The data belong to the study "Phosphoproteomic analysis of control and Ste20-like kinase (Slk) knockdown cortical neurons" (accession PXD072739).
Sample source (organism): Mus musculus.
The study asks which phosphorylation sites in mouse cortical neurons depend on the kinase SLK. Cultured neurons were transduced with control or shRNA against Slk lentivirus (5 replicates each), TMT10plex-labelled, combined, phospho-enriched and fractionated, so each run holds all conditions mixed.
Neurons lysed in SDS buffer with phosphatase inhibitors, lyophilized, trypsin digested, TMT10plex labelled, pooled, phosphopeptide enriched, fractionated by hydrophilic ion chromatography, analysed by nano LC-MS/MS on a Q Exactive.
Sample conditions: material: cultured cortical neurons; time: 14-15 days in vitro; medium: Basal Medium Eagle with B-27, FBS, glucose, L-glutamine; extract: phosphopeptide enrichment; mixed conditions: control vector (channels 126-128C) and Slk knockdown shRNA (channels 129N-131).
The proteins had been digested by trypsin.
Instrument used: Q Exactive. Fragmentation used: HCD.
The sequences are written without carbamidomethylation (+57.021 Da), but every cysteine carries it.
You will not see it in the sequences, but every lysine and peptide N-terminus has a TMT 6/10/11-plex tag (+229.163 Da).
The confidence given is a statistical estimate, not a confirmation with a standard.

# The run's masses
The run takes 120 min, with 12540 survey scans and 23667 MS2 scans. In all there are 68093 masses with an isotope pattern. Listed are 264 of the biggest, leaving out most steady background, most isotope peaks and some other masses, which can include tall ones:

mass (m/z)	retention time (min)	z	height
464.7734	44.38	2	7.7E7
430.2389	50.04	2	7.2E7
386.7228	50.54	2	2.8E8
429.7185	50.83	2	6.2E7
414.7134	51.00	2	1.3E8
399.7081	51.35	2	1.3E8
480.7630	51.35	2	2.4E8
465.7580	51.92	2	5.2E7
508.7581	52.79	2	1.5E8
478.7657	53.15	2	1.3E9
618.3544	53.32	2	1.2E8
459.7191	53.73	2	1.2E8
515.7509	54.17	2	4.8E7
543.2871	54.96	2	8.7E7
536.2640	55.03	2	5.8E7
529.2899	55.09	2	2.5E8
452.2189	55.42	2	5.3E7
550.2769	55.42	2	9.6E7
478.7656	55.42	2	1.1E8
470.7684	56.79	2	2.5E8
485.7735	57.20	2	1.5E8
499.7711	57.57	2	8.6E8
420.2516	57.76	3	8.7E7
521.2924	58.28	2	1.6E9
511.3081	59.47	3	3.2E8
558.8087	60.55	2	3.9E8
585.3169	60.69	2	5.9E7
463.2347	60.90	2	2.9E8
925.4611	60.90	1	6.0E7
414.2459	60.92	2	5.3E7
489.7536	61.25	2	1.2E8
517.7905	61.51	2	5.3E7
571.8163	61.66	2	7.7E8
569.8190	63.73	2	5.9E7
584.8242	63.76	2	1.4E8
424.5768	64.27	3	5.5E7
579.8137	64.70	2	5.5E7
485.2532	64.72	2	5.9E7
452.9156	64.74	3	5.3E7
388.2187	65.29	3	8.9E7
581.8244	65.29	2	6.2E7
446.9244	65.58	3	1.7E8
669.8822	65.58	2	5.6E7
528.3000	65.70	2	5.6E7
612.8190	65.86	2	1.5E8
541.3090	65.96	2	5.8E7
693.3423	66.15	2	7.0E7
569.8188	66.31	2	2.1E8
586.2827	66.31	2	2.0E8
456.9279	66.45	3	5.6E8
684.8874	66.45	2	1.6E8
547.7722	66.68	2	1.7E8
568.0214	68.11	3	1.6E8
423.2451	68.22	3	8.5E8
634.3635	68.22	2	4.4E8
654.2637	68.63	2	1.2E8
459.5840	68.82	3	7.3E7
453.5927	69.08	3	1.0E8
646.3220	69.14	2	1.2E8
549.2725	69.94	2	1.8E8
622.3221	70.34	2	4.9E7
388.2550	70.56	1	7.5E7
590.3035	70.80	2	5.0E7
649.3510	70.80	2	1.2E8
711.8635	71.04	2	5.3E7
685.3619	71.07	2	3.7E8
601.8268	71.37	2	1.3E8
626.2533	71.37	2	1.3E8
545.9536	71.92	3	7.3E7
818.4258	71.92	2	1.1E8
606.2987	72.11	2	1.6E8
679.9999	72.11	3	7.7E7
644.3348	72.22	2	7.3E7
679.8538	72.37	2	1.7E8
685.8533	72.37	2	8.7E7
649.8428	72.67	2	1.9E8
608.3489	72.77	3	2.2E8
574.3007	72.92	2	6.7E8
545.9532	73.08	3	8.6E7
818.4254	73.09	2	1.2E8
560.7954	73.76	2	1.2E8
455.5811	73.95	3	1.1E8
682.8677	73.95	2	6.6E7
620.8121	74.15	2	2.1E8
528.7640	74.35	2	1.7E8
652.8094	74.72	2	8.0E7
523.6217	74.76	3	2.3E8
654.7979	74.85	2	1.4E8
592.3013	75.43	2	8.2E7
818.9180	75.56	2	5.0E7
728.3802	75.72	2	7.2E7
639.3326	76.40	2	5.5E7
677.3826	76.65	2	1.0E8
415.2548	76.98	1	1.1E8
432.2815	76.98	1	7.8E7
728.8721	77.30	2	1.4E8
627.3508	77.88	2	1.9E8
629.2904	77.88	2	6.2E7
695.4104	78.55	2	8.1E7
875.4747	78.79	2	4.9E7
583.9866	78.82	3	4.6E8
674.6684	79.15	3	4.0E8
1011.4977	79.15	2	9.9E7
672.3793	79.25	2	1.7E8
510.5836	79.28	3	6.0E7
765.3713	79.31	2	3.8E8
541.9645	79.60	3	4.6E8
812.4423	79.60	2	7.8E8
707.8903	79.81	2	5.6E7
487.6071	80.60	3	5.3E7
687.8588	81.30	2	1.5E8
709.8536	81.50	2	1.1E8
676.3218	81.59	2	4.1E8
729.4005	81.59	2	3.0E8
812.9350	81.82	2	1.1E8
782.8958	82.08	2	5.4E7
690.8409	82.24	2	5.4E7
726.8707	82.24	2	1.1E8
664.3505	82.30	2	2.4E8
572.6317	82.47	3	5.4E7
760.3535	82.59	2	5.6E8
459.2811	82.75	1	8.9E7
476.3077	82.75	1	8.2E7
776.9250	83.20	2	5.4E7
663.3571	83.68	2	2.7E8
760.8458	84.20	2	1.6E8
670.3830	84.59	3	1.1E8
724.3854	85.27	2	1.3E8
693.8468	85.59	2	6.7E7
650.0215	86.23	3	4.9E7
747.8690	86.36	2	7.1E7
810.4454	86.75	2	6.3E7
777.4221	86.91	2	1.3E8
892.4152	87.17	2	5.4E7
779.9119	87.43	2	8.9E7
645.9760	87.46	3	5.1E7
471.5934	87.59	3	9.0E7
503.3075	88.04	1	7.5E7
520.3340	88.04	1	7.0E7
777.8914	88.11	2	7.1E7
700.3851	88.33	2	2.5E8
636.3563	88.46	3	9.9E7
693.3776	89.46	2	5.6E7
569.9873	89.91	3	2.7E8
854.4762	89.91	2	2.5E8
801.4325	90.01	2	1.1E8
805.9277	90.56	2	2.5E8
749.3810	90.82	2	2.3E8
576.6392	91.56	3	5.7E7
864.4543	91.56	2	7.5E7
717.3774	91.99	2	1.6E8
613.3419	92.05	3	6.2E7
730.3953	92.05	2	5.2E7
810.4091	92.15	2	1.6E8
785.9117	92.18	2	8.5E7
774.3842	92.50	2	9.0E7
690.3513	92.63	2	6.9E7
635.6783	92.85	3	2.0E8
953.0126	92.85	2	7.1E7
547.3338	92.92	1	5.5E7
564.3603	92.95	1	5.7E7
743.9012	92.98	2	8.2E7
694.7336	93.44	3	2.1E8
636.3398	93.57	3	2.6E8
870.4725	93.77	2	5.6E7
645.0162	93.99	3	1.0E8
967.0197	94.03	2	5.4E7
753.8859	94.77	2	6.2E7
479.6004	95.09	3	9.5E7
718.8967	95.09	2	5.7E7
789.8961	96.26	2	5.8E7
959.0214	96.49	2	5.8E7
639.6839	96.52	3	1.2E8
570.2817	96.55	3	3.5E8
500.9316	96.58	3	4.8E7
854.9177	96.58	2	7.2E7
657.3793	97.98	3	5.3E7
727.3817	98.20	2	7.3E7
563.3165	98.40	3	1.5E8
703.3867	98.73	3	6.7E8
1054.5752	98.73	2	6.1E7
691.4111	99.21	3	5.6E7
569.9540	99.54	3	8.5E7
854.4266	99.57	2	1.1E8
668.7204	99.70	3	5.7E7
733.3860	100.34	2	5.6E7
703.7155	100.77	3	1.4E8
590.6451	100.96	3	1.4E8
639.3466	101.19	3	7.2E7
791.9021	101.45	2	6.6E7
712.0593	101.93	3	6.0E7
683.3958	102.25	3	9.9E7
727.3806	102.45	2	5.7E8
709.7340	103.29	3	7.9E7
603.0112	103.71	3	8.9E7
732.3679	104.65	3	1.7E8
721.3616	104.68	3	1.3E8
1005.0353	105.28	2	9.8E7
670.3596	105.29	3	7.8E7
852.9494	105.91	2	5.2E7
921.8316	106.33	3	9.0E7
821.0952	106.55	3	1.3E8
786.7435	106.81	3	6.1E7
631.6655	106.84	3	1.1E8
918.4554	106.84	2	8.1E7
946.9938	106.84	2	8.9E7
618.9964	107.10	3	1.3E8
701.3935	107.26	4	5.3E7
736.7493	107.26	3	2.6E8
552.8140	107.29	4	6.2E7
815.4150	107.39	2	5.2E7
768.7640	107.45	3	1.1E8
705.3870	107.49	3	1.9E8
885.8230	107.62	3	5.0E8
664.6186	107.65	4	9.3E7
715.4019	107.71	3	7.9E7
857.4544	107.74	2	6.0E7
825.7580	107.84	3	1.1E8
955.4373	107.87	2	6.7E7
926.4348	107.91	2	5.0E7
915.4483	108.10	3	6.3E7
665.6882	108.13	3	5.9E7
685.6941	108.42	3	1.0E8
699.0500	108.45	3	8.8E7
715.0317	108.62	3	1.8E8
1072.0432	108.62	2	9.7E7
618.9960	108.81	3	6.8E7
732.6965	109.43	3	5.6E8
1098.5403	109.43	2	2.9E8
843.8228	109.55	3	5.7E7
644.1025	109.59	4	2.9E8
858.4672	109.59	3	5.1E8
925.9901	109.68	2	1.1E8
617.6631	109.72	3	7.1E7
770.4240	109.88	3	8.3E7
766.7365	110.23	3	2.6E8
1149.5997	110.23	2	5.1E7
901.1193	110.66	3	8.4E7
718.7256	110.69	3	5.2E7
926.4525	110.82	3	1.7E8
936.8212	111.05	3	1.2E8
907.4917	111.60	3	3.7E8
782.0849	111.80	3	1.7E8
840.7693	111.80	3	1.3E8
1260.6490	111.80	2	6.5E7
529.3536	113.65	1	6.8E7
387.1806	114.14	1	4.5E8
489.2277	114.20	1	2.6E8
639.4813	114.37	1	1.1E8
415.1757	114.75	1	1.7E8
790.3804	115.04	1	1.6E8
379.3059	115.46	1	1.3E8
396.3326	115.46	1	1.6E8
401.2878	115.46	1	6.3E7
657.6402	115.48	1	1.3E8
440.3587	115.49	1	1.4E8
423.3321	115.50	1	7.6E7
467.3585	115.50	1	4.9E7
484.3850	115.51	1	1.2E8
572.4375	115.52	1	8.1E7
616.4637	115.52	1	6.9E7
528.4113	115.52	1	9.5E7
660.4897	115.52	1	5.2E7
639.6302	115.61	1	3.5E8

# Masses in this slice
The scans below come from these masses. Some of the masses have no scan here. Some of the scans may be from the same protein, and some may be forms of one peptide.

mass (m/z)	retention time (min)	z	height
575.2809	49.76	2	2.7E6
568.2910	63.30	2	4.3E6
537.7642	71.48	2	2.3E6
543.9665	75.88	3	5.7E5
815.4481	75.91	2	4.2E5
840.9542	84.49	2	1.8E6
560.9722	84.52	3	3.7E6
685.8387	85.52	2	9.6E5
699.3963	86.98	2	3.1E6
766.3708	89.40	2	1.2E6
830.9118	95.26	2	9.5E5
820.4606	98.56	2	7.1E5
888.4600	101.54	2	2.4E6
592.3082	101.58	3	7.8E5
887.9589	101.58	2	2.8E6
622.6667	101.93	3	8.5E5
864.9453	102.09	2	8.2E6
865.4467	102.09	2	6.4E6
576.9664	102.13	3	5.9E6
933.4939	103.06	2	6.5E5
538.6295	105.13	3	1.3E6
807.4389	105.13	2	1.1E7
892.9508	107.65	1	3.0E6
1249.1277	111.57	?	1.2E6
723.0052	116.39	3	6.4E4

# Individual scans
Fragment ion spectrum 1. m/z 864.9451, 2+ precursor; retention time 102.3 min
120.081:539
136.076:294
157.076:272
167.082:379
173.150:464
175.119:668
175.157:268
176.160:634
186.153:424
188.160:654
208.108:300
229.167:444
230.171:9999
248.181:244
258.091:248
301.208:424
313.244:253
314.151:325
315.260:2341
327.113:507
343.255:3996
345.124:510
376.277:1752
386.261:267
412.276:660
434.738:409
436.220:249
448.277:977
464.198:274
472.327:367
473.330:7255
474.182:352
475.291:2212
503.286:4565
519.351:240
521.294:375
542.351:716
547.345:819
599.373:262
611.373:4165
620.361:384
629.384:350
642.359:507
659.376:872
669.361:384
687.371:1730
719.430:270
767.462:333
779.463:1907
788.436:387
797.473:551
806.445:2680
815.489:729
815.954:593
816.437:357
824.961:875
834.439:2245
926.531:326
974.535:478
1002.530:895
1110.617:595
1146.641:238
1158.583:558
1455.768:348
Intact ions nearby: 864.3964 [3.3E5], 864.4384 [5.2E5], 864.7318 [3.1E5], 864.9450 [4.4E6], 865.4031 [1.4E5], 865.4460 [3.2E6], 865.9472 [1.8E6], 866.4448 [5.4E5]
Peak annotations:
- 120.081: Imm-F
- 230.171: tag ion
- 258.091: CP internal
- 315.260: a1
- 327.113: CPS-H2O internal
- 343.255: b1
- 345.124: CPS internal
- 376.277: y1
- 473.330: y2
- 475.291: a2
- 503.286: b2
- 542.351: y3-H3PO4
- 629.384: y4-H3PO4
- 659.376: a4
- 669.361: b4-H2O
- 687.371: b4
- 797.473: y6-H3PO4
- 806.445: a5
- 815.954: precursor-H3PO4²⁺
- 816.437: b5-H2O
- 834.439: b5
- 974.535: a7
- 1002.530: b7
- 1158.583: b9-H3PO4
Peptide candidates:
- LCPSFPASS[Phospho]PK (95%)

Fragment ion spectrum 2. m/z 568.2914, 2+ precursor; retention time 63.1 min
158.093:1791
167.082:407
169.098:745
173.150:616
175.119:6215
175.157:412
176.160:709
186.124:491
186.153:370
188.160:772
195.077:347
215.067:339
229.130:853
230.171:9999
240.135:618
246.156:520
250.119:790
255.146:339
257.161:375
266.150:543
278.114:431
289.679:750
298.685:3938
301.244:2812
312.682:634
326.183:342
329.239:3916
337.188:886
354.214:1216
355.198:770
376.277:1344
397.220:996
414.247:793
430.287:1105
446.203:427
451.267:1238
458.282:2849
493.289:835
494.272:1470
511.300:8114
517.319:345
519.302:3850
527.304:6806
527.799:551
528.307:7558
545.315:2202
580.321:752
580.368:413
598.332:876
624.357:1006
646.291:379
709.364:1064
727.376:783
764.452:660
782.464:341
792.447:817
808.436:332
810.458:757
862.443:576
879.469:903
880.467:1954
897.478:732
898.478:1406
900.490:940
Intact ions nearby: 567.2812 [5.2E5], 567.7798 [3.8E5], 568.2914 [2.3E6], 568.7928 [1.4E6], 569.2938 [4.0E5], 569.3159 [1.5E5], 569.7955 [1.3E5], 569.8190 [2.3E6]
Peak annotations:
- 158.093: y1-NH3
- 169.098: PA internal
- 175.119: y1
- 229.130: y2-NH3
- 230.171: tag ion
- 240.135: PAA internal
- 246.156: y2
- 266.150: PPA internal
- 301.244: a1
- 329.239: b1
- 337.188: PPAA internal
- 397.220: y4-NH3
- 414.247: y4
- 430.287: a2
- 458.282: b2
- 494.272: y5-NH3
- 511.300: y5
- 519.302: precursor-H3PO4²⁺
- 527.304: b3-H3PO4
- 580.321: y6-H3PO4
- 624.357: b4-H3PO4
- 709.364: y7-H3PO4
- 792.447: b6-H3PO4
Peptide candidates:
- VES[Phospho]PPAAR (99%)

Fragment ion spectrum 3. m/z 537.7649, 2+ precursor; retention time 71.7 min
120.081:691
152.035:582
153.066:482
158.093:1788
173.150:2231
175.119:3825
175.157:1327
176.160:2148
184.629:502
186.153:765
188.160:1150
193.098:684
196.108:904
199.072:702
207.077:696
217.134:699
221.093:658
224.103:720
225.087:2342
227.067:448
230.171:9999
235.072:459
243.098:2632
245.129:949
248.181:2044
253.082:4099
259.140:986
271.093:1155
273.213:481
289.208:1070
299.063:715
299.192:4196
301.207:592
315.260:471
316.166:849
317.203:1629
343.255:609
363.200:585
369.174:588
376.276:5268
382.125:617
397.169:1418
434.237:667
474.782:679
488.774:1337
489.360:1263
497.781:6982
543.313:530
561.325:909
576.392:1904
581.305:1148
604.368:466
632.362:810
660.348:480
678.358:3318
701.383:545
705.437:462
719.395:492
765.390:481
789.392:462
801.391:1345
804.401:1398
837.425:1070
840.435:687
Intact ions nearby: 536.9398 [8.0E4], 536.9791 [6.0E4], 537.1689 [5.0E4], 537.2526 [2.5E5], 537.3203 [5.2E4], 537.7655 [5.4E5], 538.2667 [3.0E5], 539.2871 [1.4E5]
Peak annotations:
- 120.081: Imm-F
- 158.093: y1-NH3
- 175.119: y1
- 230.171: tag ion
- 259.140: y2-NH3
- 363.200: y3
- 369.174: a1
- 397.169: b1
- 434.237: y4
- 488.774: precursor-H3PO4²⁺
- 543.313: b3-H3PO4
- 581.305: y5
- 660.348: y6-H2O
- 678.358: y6
- 701.383: b5-H3PO4
Peptide candidates:
- S[Phospho]PFASTR (99%)

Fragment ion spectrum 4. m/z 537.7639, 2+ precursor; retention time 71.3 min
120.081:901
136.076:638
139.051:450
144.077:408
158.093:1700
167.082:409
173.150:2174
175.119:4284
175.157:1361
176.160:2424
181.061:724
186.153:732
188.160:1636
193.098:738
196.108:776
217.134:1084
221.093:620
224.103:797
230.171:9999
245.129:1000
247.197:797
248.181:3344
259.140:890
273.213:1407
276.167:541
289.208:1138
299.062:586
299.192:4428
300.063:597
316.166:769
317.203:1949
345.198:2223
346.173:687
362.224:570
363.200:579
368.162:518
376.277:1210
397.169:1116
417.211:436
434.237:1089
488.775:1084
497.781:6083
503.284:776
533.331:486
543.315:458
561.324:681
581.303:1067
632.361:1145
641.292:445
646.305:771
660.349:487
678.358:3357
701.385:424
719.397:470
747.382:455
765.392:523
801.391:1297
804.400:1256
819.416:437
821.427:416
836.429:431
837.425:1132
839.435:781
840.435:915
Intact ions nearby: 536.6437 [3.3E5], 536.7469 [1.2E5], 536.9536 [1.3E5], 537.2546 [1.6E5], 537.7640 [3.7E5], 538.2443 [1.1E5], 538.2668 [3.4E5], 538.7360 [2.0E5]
The same precursor as scan 3 and at about the same time. The peaks in common include scan 3's b1, y1, y3, y4, y5 and y6.
Peak annotations:
- 120.081: Imm-F
- 158.093: y1-NH3
- 175.119: y1
- 230.171: tag ion
- 259.140: y2-NH3
- 276.167: y2
- 316.166: PFA internal
- 346.173: y3-NH3
- 363.200: y3
- 397.169: b1
- 417.211: y4-NH3
- 434.237: y4
- 488.775: precursor-H3PO4²⁺
- 543.315: b3-H3PO4
- 581.303: y5
- 641.292: b3
- 660.349: y6-H2O
- 678.358: y6
- 701.385: b5-H3PO4
Peptide candidates:
- S[Phospho]PFASTR (99%)

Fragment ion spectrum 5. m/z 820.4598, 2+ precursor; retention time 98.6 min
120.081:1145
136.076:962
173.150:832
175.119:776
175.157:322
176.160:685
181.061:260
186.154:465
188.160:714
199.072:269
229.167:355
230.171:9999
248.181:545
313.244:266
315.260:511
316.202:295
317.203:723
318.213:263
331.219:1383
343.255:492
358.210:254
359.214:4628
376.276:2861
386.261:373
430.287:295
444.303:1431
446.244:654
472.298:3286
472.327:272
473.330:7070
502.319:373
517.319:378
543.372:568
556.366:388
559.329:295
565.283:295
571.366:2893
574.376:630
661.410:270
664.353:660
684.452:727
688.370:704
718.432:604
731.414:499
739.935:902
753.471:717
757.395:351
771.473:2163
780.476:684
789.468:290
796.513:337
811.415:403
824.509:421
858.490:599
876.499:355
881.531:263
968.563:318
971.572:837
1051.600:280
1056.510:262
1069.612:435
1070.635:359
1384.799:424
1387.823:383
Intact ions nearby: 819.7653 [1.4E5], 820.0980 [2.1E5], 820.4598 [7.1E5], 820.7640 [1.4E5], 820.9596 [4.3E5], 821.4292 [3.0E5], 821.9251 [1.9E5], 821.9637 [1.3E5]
Peak annotations:
- 230.171: tag ion
- 331.219: a1
- 359.214: b1
- 376.276: y1
- 444.303: a2
- 472.298: b2
- 473.330: y2
- 543.372: a3
- 556.366: y3-H2O
- 571.366: b3
- 574.376: y3
- 661.410: y4
- 684.452: b4
- 718.432: y5
- 753.471: b5-H3PO4
- 771.473: precursor-H3PO4²⁺
- 789.468: y6
- 824.509: b6-H3PO4
- 858.490: y7-H3PO4
- 881.531: b7-H3PO4
- 968.563: b8-H3PO4
- 971.572: y8-H3PO4
- 1069.612: b9-H3PO4
- 1070.635: y9-H3PO4
Peptide candidates:
- EIVLS[Phospho]AGSTPK (99%)

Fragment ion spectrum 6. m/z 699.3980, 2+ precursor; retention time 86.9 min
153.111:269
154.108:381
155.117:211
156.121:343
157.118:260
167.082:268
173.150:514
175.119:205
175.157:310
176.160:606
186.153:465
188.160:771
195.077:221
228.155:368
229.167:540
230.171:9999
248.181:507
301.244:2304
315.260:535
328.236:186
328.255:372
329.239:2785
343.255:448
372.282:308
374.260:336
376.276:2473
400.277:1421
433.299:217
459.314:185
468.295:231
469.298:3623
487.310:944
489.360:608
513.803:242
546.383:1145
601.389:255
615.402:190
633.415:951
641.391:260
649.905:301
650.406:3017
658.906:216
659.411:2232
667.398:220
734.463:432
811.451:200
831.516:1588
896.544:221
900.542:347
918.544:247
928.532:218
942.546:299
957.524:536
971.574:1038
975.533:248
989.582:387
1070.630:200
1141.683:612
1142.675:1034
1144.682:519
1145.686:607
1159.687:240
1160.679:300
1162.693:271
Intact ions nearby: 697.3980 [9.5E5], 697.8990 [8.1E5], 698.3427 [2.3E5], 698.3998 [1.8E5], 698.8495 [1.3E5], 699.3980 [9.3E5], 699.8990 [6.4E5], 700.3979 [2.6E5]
Peak annotations:
- 230.171: tag ion
- 301.244: a1
- 329.239: b1
- 372.282: a2
- 376.276: y1
- 400.277: b2
- 469.298: b3-H3PO4
- 489.360: y2
- 546.383: y3
- 615.402: y4-H2O
- 633.415: y4
- 650.406: precursor-H3PO4²⁺
- 667.398: b5-H3PO4
- 734.463: y5
- 811.451: b7-H3PO4
- 831.516: y6
- 900.542: y7-H3PO4
- 971.574: y8-H3PO4
Peptide candidates:
- VAS[Phospho]PTSGLK (99%)

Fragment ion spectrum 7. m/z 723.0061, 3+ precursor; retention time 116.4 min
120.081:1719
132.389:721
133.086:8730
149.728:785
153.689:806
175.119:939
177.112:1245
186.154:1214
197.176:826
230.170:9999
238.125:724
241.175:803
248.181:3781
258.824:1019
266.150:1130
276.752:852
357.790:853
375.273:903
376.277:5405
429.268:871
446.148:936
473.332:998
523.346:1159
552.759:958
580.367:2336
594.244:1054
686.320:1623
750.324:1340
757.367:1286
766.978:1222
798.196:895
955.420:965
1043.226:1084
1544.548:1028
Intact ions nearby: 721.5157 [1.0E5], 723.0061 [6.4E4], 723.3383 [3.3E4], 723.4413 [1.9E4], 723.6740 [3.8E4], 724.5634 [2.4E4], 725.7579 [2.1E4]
Peak annotations: nothing assigned
Peptide candidates: unknown

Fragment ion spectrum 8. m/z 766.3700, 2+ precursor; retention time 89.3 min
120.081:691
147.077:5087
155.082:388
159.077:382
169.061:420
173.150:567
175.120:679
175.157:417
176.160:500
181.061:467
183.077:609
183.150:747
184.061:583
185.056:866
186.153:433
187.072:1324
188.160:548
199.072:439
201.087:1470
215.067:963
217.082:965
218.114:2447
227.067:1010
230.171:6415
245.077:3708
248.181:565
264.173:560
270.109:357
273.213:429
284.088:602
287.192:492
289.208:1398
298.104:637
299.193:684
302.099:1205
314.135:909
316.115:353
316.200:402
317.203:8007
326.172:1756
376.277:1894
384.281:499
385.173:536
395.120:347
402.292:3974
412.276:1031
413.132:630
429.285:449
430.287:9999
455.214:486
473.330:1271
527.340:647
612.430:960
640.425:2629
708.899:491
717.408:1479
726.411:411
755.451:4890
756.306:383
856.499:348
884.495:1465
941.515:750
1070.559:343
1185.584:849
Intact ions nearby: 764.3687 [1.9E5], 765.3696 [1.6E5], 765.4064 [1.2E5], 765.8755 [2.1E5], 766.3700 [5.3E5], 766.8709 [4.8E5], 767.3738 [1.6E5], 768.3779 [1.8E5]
Peak annotations:
- 147.077: y1
- 159.077: EG-CO internal
- 169.061: EG-H2O internal
- 187.072: EG internal
- 201.087: y2-NH3
- 217.082: DE-CO internal
- 218.114: y2
- 227.067: DE-H2O internal
- 230.171: tag ion
- 245.077: DE internal
- 284.088: DEG-H2O internal
- 289.208: a1
- 298.104: EGE-H2O internal
- 302.099: DEG internal
- 316.115: EGE internal
- 317.203: b1
- 326.172: PLD internal
- 402.292: a2
- 412.276: b2-H2O
- 430.287: b2
- 455.214: PLDE internal
- 527.340: b3
- 612.430: a4
- 640.425: b4
- 755.451: b5
- 856.499: a6
- 884.495: b6
- 941.515: b7
- 1070.559: b8
- 1185.584: b9
Peptide candidates:
- SIPLDEGEDEAQ (99%)

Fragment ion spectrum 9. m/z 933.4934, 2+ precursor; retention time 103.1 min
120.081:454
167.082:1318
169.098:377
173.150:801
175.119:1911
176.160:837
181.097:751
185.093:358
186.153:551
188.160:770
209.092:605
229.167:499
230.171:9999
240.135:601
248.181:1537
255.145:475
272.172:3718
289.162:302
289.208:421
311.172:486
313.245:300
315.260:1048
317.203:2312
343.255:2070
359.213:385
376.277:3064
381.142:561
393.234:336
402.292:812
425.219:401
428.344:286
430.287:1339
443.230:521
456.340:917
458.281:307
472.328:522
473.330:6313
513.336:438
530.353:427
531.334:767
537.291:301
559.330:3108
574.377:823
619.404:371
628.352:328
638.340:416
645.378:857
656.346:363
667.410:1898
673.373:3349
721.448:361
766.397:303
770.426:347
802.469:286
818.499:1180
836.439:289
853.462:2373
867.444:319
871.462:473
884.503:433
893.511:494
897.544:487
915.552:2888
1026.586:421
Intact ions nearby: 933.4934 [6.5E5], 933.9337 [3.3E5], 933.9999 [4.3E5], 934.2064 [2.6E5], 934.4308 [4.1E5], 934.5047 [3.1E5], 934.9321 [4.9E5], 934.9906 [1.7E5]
Peak annotations:
- 120.081: Imm-F
- 230.171: tag ion
- 289.208: a1
- 317.203: b1
- 376.277: y1
- 402.292: a2
- 430.287: b2
- 443.230: PPFT internal
- 458.281: y6²⁺
- 473.330: y2
- 531.334: a3
- 559.330: b3
- 574.377: y3
- 645.378: a4
- 656.346: b4-NH3
- 673.373: b4
- 721.448: y4
- 766.397: y11-H2O²⁺
- 770.426: b5
- 818.499: y5
- 853.462: b6-H3PO4
- 884.503: precursor-H3PO4²⁺
- 897.544: y6-H2O
- 915.552: y6
Peptide candidates:
- SLENPT[Phospho]PPFTPK (99%)

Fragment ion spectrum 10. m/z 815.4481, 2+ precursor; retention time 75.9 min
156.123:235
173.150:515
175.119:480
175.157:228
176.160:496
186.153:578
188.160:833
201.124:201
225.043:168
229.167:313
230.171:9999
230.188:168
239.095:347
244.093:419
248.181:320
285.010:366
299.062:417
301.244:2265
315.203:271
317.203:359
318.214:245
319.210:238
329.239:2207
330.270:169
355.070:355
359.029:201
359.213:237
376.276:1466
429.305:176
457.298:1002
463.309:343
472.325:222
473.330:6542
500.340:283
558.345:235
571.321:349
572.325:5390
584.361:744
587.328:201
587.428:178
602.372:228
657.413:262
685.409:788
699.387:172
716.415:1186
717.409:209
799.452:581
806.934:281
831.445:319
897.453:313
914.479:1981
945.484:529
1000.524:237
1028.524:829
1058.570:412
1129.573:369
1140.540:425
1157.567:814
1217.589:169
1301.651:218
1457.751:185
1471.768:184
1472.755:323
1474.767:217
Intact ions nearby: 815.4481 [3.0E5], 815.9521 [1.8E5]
Peak annotations:
- 230.171: tag ion
- 244.093: QD internal
- 301.244: a1
- 329.239: b1
- 376.276: y1
- 429.305: a2
- 457.298: b2
- 473.330: y2
- 572.325: b3
- 584.361: y3-H2O
- 602.372: y3
- 657.413: a4
- 685.409: b4
- 699.387: y4-NH3
- 716.415: y4
- 799.452: b5
- 806.934: precursor-NH3²⁺
- 831.445: y5
- 897.453: b6-NH3
- 914.479: b6
- 945.484: y6
- 1000.524: a7
- 1028.524: b7
- 1058.570: y7
- 1129.573: a8
- 1140.540: b8-NH3
- 1157.567: b8
- 1301.651: y9
Peptide candidates:
- VQDINDNEPK (99%)

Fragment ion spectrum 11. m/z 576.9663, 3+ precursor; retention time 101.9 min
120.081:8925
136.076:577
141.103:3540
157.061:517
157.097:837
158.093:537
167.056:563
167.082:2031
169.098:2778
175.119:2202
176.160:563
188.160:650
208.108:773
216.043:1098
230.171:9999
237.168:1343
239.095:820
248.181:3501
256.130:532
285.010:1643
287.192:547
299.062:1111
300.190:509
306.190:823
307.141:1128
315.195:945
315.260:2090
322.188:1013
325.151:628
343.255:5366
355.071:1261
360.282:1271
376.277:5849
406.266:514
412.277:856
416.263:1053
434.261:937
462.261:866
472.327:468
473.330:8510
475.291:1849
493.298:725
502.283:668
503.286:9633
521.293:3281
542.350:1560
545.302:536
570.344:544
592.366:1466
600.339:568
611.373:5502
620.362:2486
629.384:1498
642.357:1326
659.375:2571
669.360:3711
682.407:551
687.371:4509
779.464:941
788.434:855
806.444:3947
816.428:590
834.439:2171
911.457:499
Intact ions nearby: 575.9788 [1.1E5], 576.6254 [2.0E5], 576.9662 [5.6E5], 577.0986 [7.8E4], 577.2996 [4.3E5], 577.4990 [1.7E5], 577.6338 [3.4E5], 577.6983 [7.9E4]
Same neutral mass as scan 1, at another charge and at about the same time. Recurring here: scan 1's b1, b2, b4, b5, y1 and y2.
Peak annotations:
- 120.081: Imm-F
- 141.103: PA-CO internal
- 169.098: PA internal
- 230.171: tag ion
- 237.168: y2²⁺
- 256.130: PAS internal
- 315.195: y4-H3PO4²⁺
- 315.260: a1
- 343.255: b1
- 376.277: y1
- 473.330: y2
- 475.291: a2
- 503.286: b2
- 542.350: y3-H3PO4
- 600.339: b3
- 629.384: y4-H3PO4
- 659.375: a4
- 669.360: b4-H2O
- 687.371: b4
- 806.444: a5
- 816.428: b5-H2O
- 834.439: b5
Peptide candidates:
- LCPSFPASS[Phospho]PK (95%)

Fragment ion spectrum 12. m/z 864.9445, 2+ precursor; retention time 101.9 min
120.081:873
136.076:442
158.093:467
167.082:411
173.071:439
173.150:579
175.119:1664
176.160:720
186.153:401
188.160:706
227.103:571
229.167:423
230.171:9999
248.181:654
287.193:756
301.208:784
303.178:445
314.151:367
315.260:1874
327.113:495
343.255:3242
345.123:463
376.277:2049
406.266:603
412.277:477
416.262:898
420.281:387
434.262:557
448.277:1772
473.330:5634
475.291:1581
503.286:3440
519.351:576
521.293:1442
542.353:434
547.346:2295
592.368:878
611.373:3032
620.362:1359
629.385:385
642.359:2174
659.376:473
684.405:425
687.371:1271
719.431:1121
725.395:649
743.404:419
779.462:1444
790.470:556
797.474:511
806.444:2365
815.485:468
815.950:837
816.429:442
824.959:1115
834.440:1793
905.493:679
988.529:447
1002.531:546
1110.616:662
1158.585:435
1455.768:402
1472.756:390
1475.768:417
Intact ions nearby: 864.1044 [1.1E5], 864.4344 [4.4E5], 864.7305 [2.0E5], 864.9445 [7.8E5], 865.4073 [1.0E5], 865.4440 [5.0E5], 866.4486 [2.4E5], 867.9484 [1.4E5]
The same precursor as scan 1 and at about the same time. Recurring here: scan 1's b1, b2, b4, b5, b7, y1 and y2.
Peak annotations:
- 120.081: Imm-F
- 230.171: tag ion
- 315.260: a1
- 327.113: CPS-H2O internal
- 343.255: b1
- 345.123: CPS internal
- 376.277: y1
- 473.330: y2
- 475.291: a2
- 503.286: b2
- 542.353: y3-H3PO4
- 629.385: y4-H3PO4
- 659.376: a4
- 687.371: b4
- 797.474: y6-H3PO4
- 806.444: a5
- 815.950: precursor-H3PO4²⁺
- 816.429: b5-H2O
- 834.440: b5
- 1002.531: b7
- 1158.585: b9-H3PO4
Peptide candidates:
- LCPSFPASS[Phospho]PK (95%)

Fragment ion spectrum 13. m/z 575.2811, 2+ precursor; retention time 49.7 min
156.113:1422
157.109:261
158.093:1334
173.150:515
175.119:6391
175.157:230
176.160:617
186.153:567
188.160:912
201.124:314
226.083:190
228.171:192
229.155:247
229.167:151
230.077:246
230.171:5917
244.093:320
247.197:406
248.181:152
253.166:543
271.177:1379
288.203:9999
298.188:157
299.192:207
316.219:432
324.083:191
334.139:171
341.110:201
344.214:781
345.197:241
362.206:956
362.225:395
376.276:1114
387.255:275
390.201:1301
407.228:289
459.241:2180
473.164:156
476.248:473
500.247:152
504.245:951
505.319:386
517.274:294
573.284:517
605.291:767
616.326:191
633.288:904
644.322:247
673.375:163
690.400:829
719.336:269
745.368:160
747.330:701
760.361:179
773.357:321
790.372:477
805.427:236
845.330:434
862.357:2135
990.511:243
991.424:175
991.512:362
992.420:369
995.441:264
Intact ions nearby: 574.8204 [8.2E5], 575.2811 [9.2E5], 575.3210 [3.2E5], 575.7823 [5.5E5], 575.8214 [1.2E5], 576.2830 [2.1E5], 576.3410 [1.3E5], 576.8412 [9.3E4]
Peak annotations:
- 157.109: y1-H2O
- 158.093: y1-NH3
- 175.119: y1
- 226.083: NE-H2O internal
- 230.077: ND internal
- 230.171: tag ion
- 244.093: NE internal
- 271.177: y2-NH3
- 288.203: y2
- 362.206: a1
- 390.201: b1
- 473.164: NEND internal
- 476.248: a2
- 500.247: y4-NH3
- 504.245: b2
- 517.274: y4
- 605.291: a3
- 633.288: b3
- 719.336: a4
- 747.330: b4
- 760.361: y6
- 845.330: b5-NH3
- 862.357: b5
Peptide candidates:
- CNENDIR (99%)

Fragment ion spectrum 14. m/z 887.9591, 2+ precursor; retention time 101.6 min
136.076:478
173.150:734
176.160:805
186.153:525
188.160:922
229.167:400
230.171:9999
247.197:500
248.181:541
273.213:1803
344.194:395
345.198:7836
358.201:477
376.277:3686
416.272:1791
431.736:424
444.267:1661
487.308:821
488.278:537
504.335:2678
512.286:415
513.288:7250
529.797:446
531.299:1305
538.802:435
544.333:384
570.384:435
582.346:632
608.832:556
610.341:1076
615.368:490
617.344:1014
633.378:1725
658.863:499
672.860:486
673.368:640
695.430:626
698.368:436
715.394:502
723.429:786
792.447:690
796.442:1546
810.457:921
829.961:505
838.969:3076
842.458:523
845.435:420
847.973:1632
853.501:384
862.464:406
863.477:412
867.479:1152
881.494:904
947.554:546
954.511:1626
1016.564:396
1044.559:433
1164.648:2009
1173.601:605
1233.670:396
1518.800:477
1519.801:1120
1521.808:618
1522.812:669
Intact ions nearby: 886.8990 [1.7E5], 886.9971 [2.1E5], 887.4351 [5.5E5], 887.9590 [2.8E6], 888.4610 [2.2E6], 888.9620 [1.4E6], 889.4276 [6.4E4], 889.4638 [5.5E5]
Peak annotations:
- 136.076: Imm-Y
- 230.171: tag ion
- 345.198: b1
- 376.277: y1
- 416.272: a2
- 444.267: b2
- 487.308: y2-NH3
- 504.335: y2
- 513.288: b3-H3PO4
- 610.341: b4-H3PO4
- 615.368: y3-H2O
- 617.344: y9-H3PO4²⁺
- 633.378: y3
- 723.429: b5-H3PO4
- 796.442: y4
- 810.457: b6-H3PO4
- 838.969: precursor-H3PO4²⁺
- 867.479: y5
- 881.494: b7-H3PO4
- 954.511: y6
- 1044.559: b8-H3PO4
- 1164.648: y8
- 1173.601: b9-H3PO4
- 1233.670: y9-H3PO4
Peptide candidates:
- DVS[Phospho]PLSAYEQK (99%)

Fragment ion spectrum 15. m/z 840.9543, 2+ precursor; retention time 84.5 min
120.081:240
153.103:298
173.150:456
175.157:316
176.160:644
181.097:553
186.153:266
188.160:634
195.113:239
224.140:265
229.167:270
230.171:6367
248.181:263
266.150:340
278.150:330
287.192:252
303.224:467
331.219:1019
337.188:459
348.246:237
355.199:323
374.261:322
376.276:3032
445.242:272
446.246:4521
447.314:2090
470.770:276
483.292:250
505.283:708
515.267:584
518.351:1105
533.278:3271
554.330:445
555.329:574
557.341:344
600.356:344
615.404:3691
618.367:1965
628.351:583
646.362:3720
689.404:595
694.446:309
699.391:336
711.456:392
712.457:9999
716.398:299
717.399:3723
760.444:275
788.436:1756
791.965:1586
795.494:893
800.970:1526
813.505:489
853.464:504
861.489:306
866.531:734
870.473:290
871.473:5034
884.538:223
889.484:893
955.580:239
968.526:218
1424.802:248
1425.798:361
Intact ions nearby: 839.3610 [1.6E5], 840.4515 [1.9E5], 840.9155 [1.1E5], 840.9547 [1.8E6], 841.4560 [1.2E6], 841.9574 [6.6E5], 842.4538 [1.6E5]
Peak annotations:
- 195.113: PP internal
- 230.171: tag ion
- 266.150: PPA internal
- 303.224: a1
- 331.219: b1
- 337.188: PPAA internal
- 376.276: y1
- 446.246: b2
- 447.314: y2
- 505.283: a3
- 515.267: b3-H2O
- 518.351: y3
- 533.278: b3
- 615.404: y4
- 618.367: a4
- 628.351: b4-H2O
- 646.362: b4
- 689.404: a5
- 699.391: b5-H2O
- 712.457: y5
- 717.399: b5
- 760.444: a6
- 788.436: b6
- 791.965: precursor-H3PO4²⁺
- 795.494: y6-H3PO4
- 866.531: y7-H3PO4
- 871.473: b7-H3PO4
- 968.526: b8-H3PO4
Peptide candidates:
- TDSLAAT[Phospho]PPAAK (99%)

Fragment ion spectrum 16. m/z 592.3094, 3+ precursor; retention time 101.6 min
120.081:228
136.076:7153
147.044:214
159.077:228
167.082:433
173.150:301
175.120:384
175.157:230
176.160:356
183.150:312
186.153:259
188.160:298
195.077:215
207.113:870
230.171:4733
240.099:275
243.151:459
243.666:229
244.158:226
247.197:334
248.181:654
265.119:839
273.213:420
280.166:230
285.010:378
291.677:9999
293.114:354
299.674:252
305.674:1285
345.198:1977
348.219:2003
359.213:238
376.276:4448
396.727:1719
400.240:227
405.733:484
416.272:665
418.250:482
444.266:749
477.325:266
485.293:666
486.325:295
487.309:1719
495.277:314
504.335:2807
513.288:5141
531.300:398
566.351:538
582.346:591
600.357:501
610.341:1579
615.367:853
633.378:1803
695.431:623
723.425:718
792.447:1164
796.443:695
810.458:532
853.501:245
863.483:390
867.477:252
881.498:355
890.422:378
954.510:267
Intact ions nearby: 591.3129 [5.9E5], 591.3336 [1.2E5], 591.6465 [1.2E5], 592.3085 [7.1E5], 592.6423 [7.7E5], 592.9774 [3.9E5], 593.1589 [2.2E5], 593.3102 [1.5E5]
Same neutral mass as scan 14, in a different charge state and at about the same time. The peaks in common include that scan's b1, b2, y1, y2, y3, y4, y5 and y6.
Peak annotations:
- 136.076: Imm-Y
- 159.077: SA internal
- 230.171: tag ion
- 244.158: y2-NH3²⁺
- 265.119: YE-CO internal
- 293.114: YE internal
- 345.198: b1
- 376.276: y1
- 416.272: a2
- 444.266: b2
- 486.325: y2-H2O
- 487.309: y2-NH3
- 504.335: y2
- 513.288: b3-H3PO4
- 610.341: b4-H3PO4
- 615.367: y3-H2O
- 633.378: y3
- 723.425: b5-H3PO4
- 796.443: y4
- 810.458: b6-H3PO4
- 867.477: y5
- 881.498: b7-H3PO4
- 890.422: b6-H2O
- 954.510: y6
Peptide candidates:
- DVS[Phospho]PLSAYEQK (99%)

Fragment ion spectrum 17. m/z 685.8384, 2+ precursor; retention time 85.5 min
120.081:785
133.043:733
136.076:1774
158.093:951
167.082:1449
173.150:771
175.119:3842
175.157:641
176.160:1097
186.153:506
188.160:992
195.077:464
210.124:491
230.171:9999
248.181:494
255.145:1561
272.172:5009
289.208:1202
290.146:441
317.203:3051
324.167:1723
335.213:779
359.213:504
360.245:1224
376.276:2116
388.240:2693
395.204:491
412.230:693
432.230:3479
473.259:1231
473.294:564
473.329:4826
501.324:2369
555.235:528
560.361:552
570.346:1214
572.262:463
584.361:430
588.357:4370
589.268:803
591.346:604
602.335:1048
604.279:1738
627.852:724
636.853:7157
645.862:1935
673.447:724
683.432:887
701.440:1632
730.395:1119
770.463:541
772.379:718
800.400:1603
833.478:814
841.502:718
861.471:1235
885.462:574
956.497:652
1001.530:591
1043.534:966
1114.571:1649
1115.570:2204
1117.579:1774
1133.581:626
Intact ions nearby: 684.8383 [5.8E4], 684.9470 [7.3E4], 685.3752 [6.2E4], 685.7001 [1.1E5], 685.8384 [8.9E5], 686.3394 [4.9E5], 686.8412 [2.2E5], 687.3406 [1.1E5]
Peak annotations:
- 133.043: Imm-C(cam)
- 158.093: y1-NH3
- 175.119: y1
- 230.171: tag ion
- 255.145: y2-NH3
- 272.172: y2
- 289.208: a1
- 317.203: b1
- 360.245: a2
- 388.240: b2
- 412.230: y4-H3PO4
- 473.329: a3
- 501.324: b3
- 560.361: a4
- 570.346: b4-H2O
- 572.262: y5-H3PO4
- 588.357: b4
- 636.853: precursor-H3PO4²⁺
- 673.447: a5
- 683.432: b5-H2O
- 701.440: b5
- 772.379: y7-H3PO4
- 833.478: a6
- 861.471: b6
- 885.462: y8-H3PO4
- 956.497: y9-H3PO4
- 1001.530: b8-H3PO4
Peptide candidates:
- SALSICAS[Phospho]PR (95%)

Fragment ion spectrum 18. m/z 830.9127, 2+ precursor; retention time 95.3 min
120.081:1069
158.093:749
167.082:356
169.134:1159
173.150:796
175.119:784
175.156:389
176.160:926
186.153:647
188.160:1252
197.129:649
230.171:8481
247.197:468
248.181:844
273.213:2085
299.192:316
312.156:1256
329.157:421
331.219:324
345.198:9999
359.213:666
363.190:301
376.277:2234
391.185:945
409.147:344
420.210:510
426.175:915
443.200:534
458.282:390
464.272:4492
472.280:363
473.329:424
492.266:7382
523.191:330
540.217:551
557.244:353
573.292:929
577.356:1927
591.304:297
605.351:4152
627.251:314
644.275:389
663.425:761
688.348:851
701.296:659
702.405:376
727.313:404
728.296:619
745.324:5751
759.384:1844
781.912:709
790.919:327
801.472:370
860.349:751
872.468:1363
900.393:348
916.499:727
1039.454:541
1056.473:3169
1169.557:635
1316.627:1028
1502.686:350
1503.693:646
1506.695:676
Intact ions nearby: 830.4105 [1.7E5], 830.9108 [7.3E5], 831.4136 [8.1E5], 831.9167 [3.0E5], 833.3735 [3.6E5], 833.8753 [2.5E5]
Peak annotations: nothing assigned
Peptide candidates: no reliable match

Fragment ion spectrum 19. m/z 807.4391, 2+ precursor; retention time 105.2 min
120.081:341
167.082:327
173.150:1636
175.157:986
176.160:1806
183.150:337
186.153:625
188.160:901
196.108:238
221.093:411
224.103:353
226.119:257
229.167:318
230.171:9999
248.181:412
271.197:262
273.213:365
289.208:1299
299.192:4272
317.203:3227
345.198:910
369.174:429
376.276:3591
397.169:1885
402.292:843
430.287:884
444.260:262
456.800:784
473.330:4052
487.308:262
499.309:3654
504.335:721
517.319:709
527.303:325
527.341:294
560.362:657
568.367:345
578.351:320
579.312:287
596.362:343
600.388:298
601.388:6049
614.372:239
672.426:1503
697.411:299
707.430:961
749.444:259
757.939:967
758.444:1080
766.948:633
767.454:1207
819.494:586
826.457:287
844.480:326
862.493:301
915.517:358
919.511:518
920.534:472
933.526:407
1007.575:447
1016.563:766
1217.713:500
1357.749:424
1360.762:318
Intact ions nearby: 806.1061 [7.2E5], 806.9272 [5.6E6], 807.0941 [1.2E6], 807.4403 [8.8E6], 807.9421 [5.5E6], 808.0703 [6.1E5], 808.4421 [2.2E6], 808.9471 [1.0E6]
Peak annotations:
- 120.081: Imm-F
- 230.171: tag ion
- 369.174: a1
- 376.276: y1
- 397.169: b1
- 487.308: y2-NH3
- 504.335: y2
- 579.312: a3
- 596.362: b4-H3PO4
- 601.388: y3
- 672.426: y4
- 697.411: b5-H3PO4
- 819.494: y5
- 844.480: b6-H3PO4
- 915.517: b7-H3PO4
- 920.534: y6
- 1007.575: y7
- 1217.713: y9
Peptide candidates:
- S[Phospho]PLSTFAPQK (98%)

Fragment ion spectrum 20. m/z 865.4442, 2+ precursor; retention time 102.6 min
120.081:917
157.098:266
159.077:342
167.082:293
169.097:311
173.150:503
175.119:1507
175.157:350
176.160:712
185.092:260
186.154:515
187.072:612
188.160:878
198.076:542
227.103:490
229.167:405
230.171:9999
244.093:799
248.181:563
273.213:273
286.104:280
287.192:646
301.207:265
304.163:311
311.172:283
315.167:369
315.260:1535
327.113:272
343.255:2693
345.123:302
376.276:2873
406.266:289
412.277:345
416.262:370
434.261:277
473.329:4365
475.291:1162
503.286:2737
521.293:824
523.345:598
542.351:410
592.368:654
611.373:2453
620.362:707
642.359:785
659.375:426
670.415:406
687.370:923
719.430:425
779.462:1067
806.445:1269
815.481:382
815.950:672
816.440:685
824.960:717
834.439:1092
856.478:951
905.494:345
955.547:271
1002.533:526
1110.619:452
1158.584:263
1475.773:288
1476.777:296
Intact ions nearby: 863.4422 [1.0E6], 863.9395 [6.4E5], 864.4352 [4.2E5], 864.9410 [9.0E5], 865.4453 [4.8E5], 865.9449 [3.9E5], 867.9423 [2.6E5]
Peak annotations:
- 120.081: Imm-F
- 230.171: tag ion
- 315.260: a1
- 327.113: CPS-H2O internal
- 343.255: b1
- 345.123: CPS internal
- 376.276: y1
- 473.329: y2
- 475.291: a2
- 503.286: b2
- 542.351: y3-H3PO4
- 659.375: a4
- 687.370: b4
- 806.445: a5
- 815.950: precursor-H3PO4²⁺
- 834.439: b5
- 1002.533: b7
- 1158.584: b9-H3PO4
Peptide candidates:
- LCPSFPASS[Phospho]PK selected as M+1 (85%)
- anything else (15%)

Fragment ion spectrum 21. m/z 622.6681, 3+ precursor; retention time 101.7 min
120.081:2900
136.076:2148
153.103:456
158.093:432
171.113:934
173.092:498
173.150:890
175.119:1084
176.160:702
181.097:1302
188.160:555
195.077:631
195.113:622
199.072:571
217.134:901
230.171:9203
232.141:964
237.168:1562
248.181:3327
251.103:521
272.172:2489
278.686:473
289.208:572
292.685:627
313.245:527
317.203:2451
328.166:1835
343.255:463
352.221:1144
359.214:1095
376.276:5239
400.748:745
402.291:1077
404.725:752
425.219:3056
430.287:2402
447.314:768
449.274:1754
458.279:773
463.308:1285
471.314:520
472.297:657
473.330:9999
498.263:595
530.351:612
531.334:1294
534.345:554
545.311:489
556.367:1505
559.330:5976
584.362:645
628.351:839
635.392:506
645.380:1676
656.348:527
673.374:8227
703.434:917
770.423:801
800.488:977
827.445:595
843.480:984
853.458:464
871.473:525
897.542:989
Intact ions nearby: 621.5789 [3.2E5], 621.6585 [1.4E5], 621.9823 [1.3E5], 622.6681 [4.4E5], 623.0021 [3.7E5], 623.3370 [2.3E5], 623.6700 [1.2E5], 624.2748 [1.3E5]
Same neutral mass as scan 9, in a different charge state. A modification may sit on another residue here, which would move the fragments between the two sites. Recurring here: scan 9's b1, b2, b3, b4, b5, y1 and y2.
Peak annotations:
- 120.081: Imm-F
- 195.113: PP internal
- 230.171: tag ion
- 237.168: y2²⁺
- 278.686: y3-H3PO4²⁺
- 289.208: a1
- 317.203: b1
- 352.221: y4-H3PO4²⁺
- 376.276: y1
- 400.748: y5-H3PO4²⁺
- 402.291: a2
- 430.287: b2
- 449.274: y6-H3PO4²⁺
- 473.330: y2
- 498.263: y6²⁺
- 531.334: a3
- 556.367: y3-H3PO4
- 559.330: b3
- 645.380: a4
- 656.348: b4-NH3
- 673.374: b4
- 703.434: y4-H3PO4
- 770.423: b5
- 800.488: y5-H3PO4
- 843.480: a6
- 853.458: b6-H2O
- 871.473: b6
- 897.542: y6-H3PO4
Peptide candidates:
- SLENPTPPFT[Phospho]PK (99%)

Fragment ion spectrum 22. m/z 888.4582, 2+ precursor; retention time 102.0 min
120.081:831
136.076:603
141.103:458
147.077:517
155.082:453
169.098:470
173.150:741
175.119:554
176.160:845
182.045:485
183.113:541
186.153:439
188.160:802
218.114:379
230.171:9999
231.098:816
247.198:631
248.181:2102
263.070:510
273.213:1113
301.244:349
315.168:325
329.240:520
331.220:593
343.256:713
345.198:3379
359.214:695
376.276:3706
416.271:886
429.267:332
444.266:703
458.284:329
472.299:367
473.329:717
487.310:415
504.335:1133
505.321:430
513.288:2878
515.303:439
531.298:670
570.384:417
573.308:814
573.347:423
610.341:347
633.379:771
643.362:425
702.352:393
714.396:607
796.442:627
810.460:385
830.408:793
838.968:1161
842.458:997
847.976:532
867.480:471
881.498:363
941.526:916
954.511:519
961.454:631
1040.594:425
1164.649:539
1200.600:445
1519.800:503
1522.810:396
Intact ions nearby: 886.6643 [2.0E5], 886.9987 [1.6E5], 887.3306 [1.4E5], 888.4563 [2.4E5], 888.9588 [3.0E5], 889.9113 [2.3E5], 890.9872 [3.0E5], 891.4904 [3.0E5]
Peak annotations:
- 136.076: Imm-Y
- 230.171: tag ion
- 345.198: b1
- 376.276: y1
- 416.271: a2
- 444.266: b2
- 487.310: y2-NH3
- 504.335: y2
- 513.288: b3-H3PO4
- 610.341: b4-H3PO4
- 633.379: y3
- 796.442: y4
- 810.460: b6-H3PO4
- 838.968: precursor-H3PO4²⁺
- 867.480: y5
- 881.498: b7-H3PO4
- 954.511: y6
- 961.454: b7-H2O
- 1164.649: y8
Peptide candidates:
- DVS[Phospho]PLSAYEQK selected as M+1 (99%)

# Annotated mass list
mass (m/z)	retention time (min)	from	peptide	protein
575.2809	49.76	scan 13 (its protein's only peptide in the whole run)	CNENDIR	Celf2 (rests on one peptide)
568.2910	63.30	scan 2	VES[Phospho]PPAAR	Pja1
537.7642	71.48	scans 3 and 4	S[Phospho]PFASTR	Pja1
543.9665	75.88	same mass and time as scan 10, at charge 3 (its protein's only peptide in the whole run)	VQDINDNEPK	Cdh12 (rests on one peptide)
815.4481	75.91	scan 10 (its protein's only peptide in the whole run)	VQDINDNEPK	Cdh12 (rests on one peptide)
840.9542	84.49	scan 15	TDSLAAT[Phospho]PPAAK	Irs2
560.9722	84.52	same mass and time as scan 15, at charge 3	TDSLAAT[Phospho]PPAAK	Irs2
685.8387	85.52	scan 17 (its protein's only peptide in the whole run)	SALSICAS[Phospho]PR	Tmem151b (rests on one peptide)
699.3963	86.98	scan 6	VAS[Phospho]PTSGLK	Irs2
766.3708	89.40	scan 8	SIPLDEGEDEAQ	Dync1h1
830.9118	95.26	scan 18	unlabelled	-
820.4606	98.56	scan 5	EIVLS[Phospho]AGSTPK	Dync1h1
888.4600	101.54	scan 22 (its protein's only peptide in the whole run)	DVS[Phospho]PLSAYEQK selected as M+1	Ehbp1 (rests on one peptide)
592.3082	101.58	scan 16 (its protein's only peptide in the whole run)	DVS[Phospho]PLSAYEQK	Ehbp1 (rests on one peptide)
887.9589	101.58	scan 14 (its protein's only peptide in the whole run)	DVS[Phospho]PLSAYEQK	Ehbp1 (rests on one peptide)
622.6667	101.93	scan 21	SLENPTPPFT[Phospho]PK	Arhgef11
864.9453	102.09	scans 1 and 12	LCPSFPASS[Phospho]PK	Irs2
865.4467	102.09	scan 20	LCPSFPASS[Phospho]PK selected as M+1	Irs2
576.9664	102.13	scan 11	LCPSFPASS[Phospho]PK	Irs2
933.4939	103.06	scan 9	SLENPT[Phospho]PPFTPK	Arhgef11
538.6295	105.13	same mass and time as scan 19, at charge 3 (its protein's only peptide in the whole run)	S[Phospho]PLSTFAPQK	Pcdh9 (rests on one peptide)
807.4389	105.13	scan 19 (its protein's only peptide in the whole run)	S[Phospho]PLSTFAPQK	Pcdh9 (rests on one peptide)
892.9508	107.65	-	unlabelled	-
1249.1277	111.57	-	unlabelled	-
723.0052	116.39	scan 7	unlabelled	-

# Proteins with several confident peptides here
- Scans 1, 6, 11, 12, 15 and 20: 3 peptides of Insulin receptor substrate 2 (Irs2, P81122). These scans cover residues 341-352, 608-618 and 1087-1095 of its 1321 residues.
- Scans 2, 3 and 4: 2 peptides of E3 ubiquitin-protein ligase Praja-1 (Pja1, O55176). These scans cover residues 32-38 and 135-142 of its 578 residues.
- Scans 5 and 8: 2 peptides of Cytoplasmic dynein 1 heavy chain 1 (Dync1h1, Q9JHU4). These scans cover residues 2382-2393 and 3911-3921 of its 4644 residues.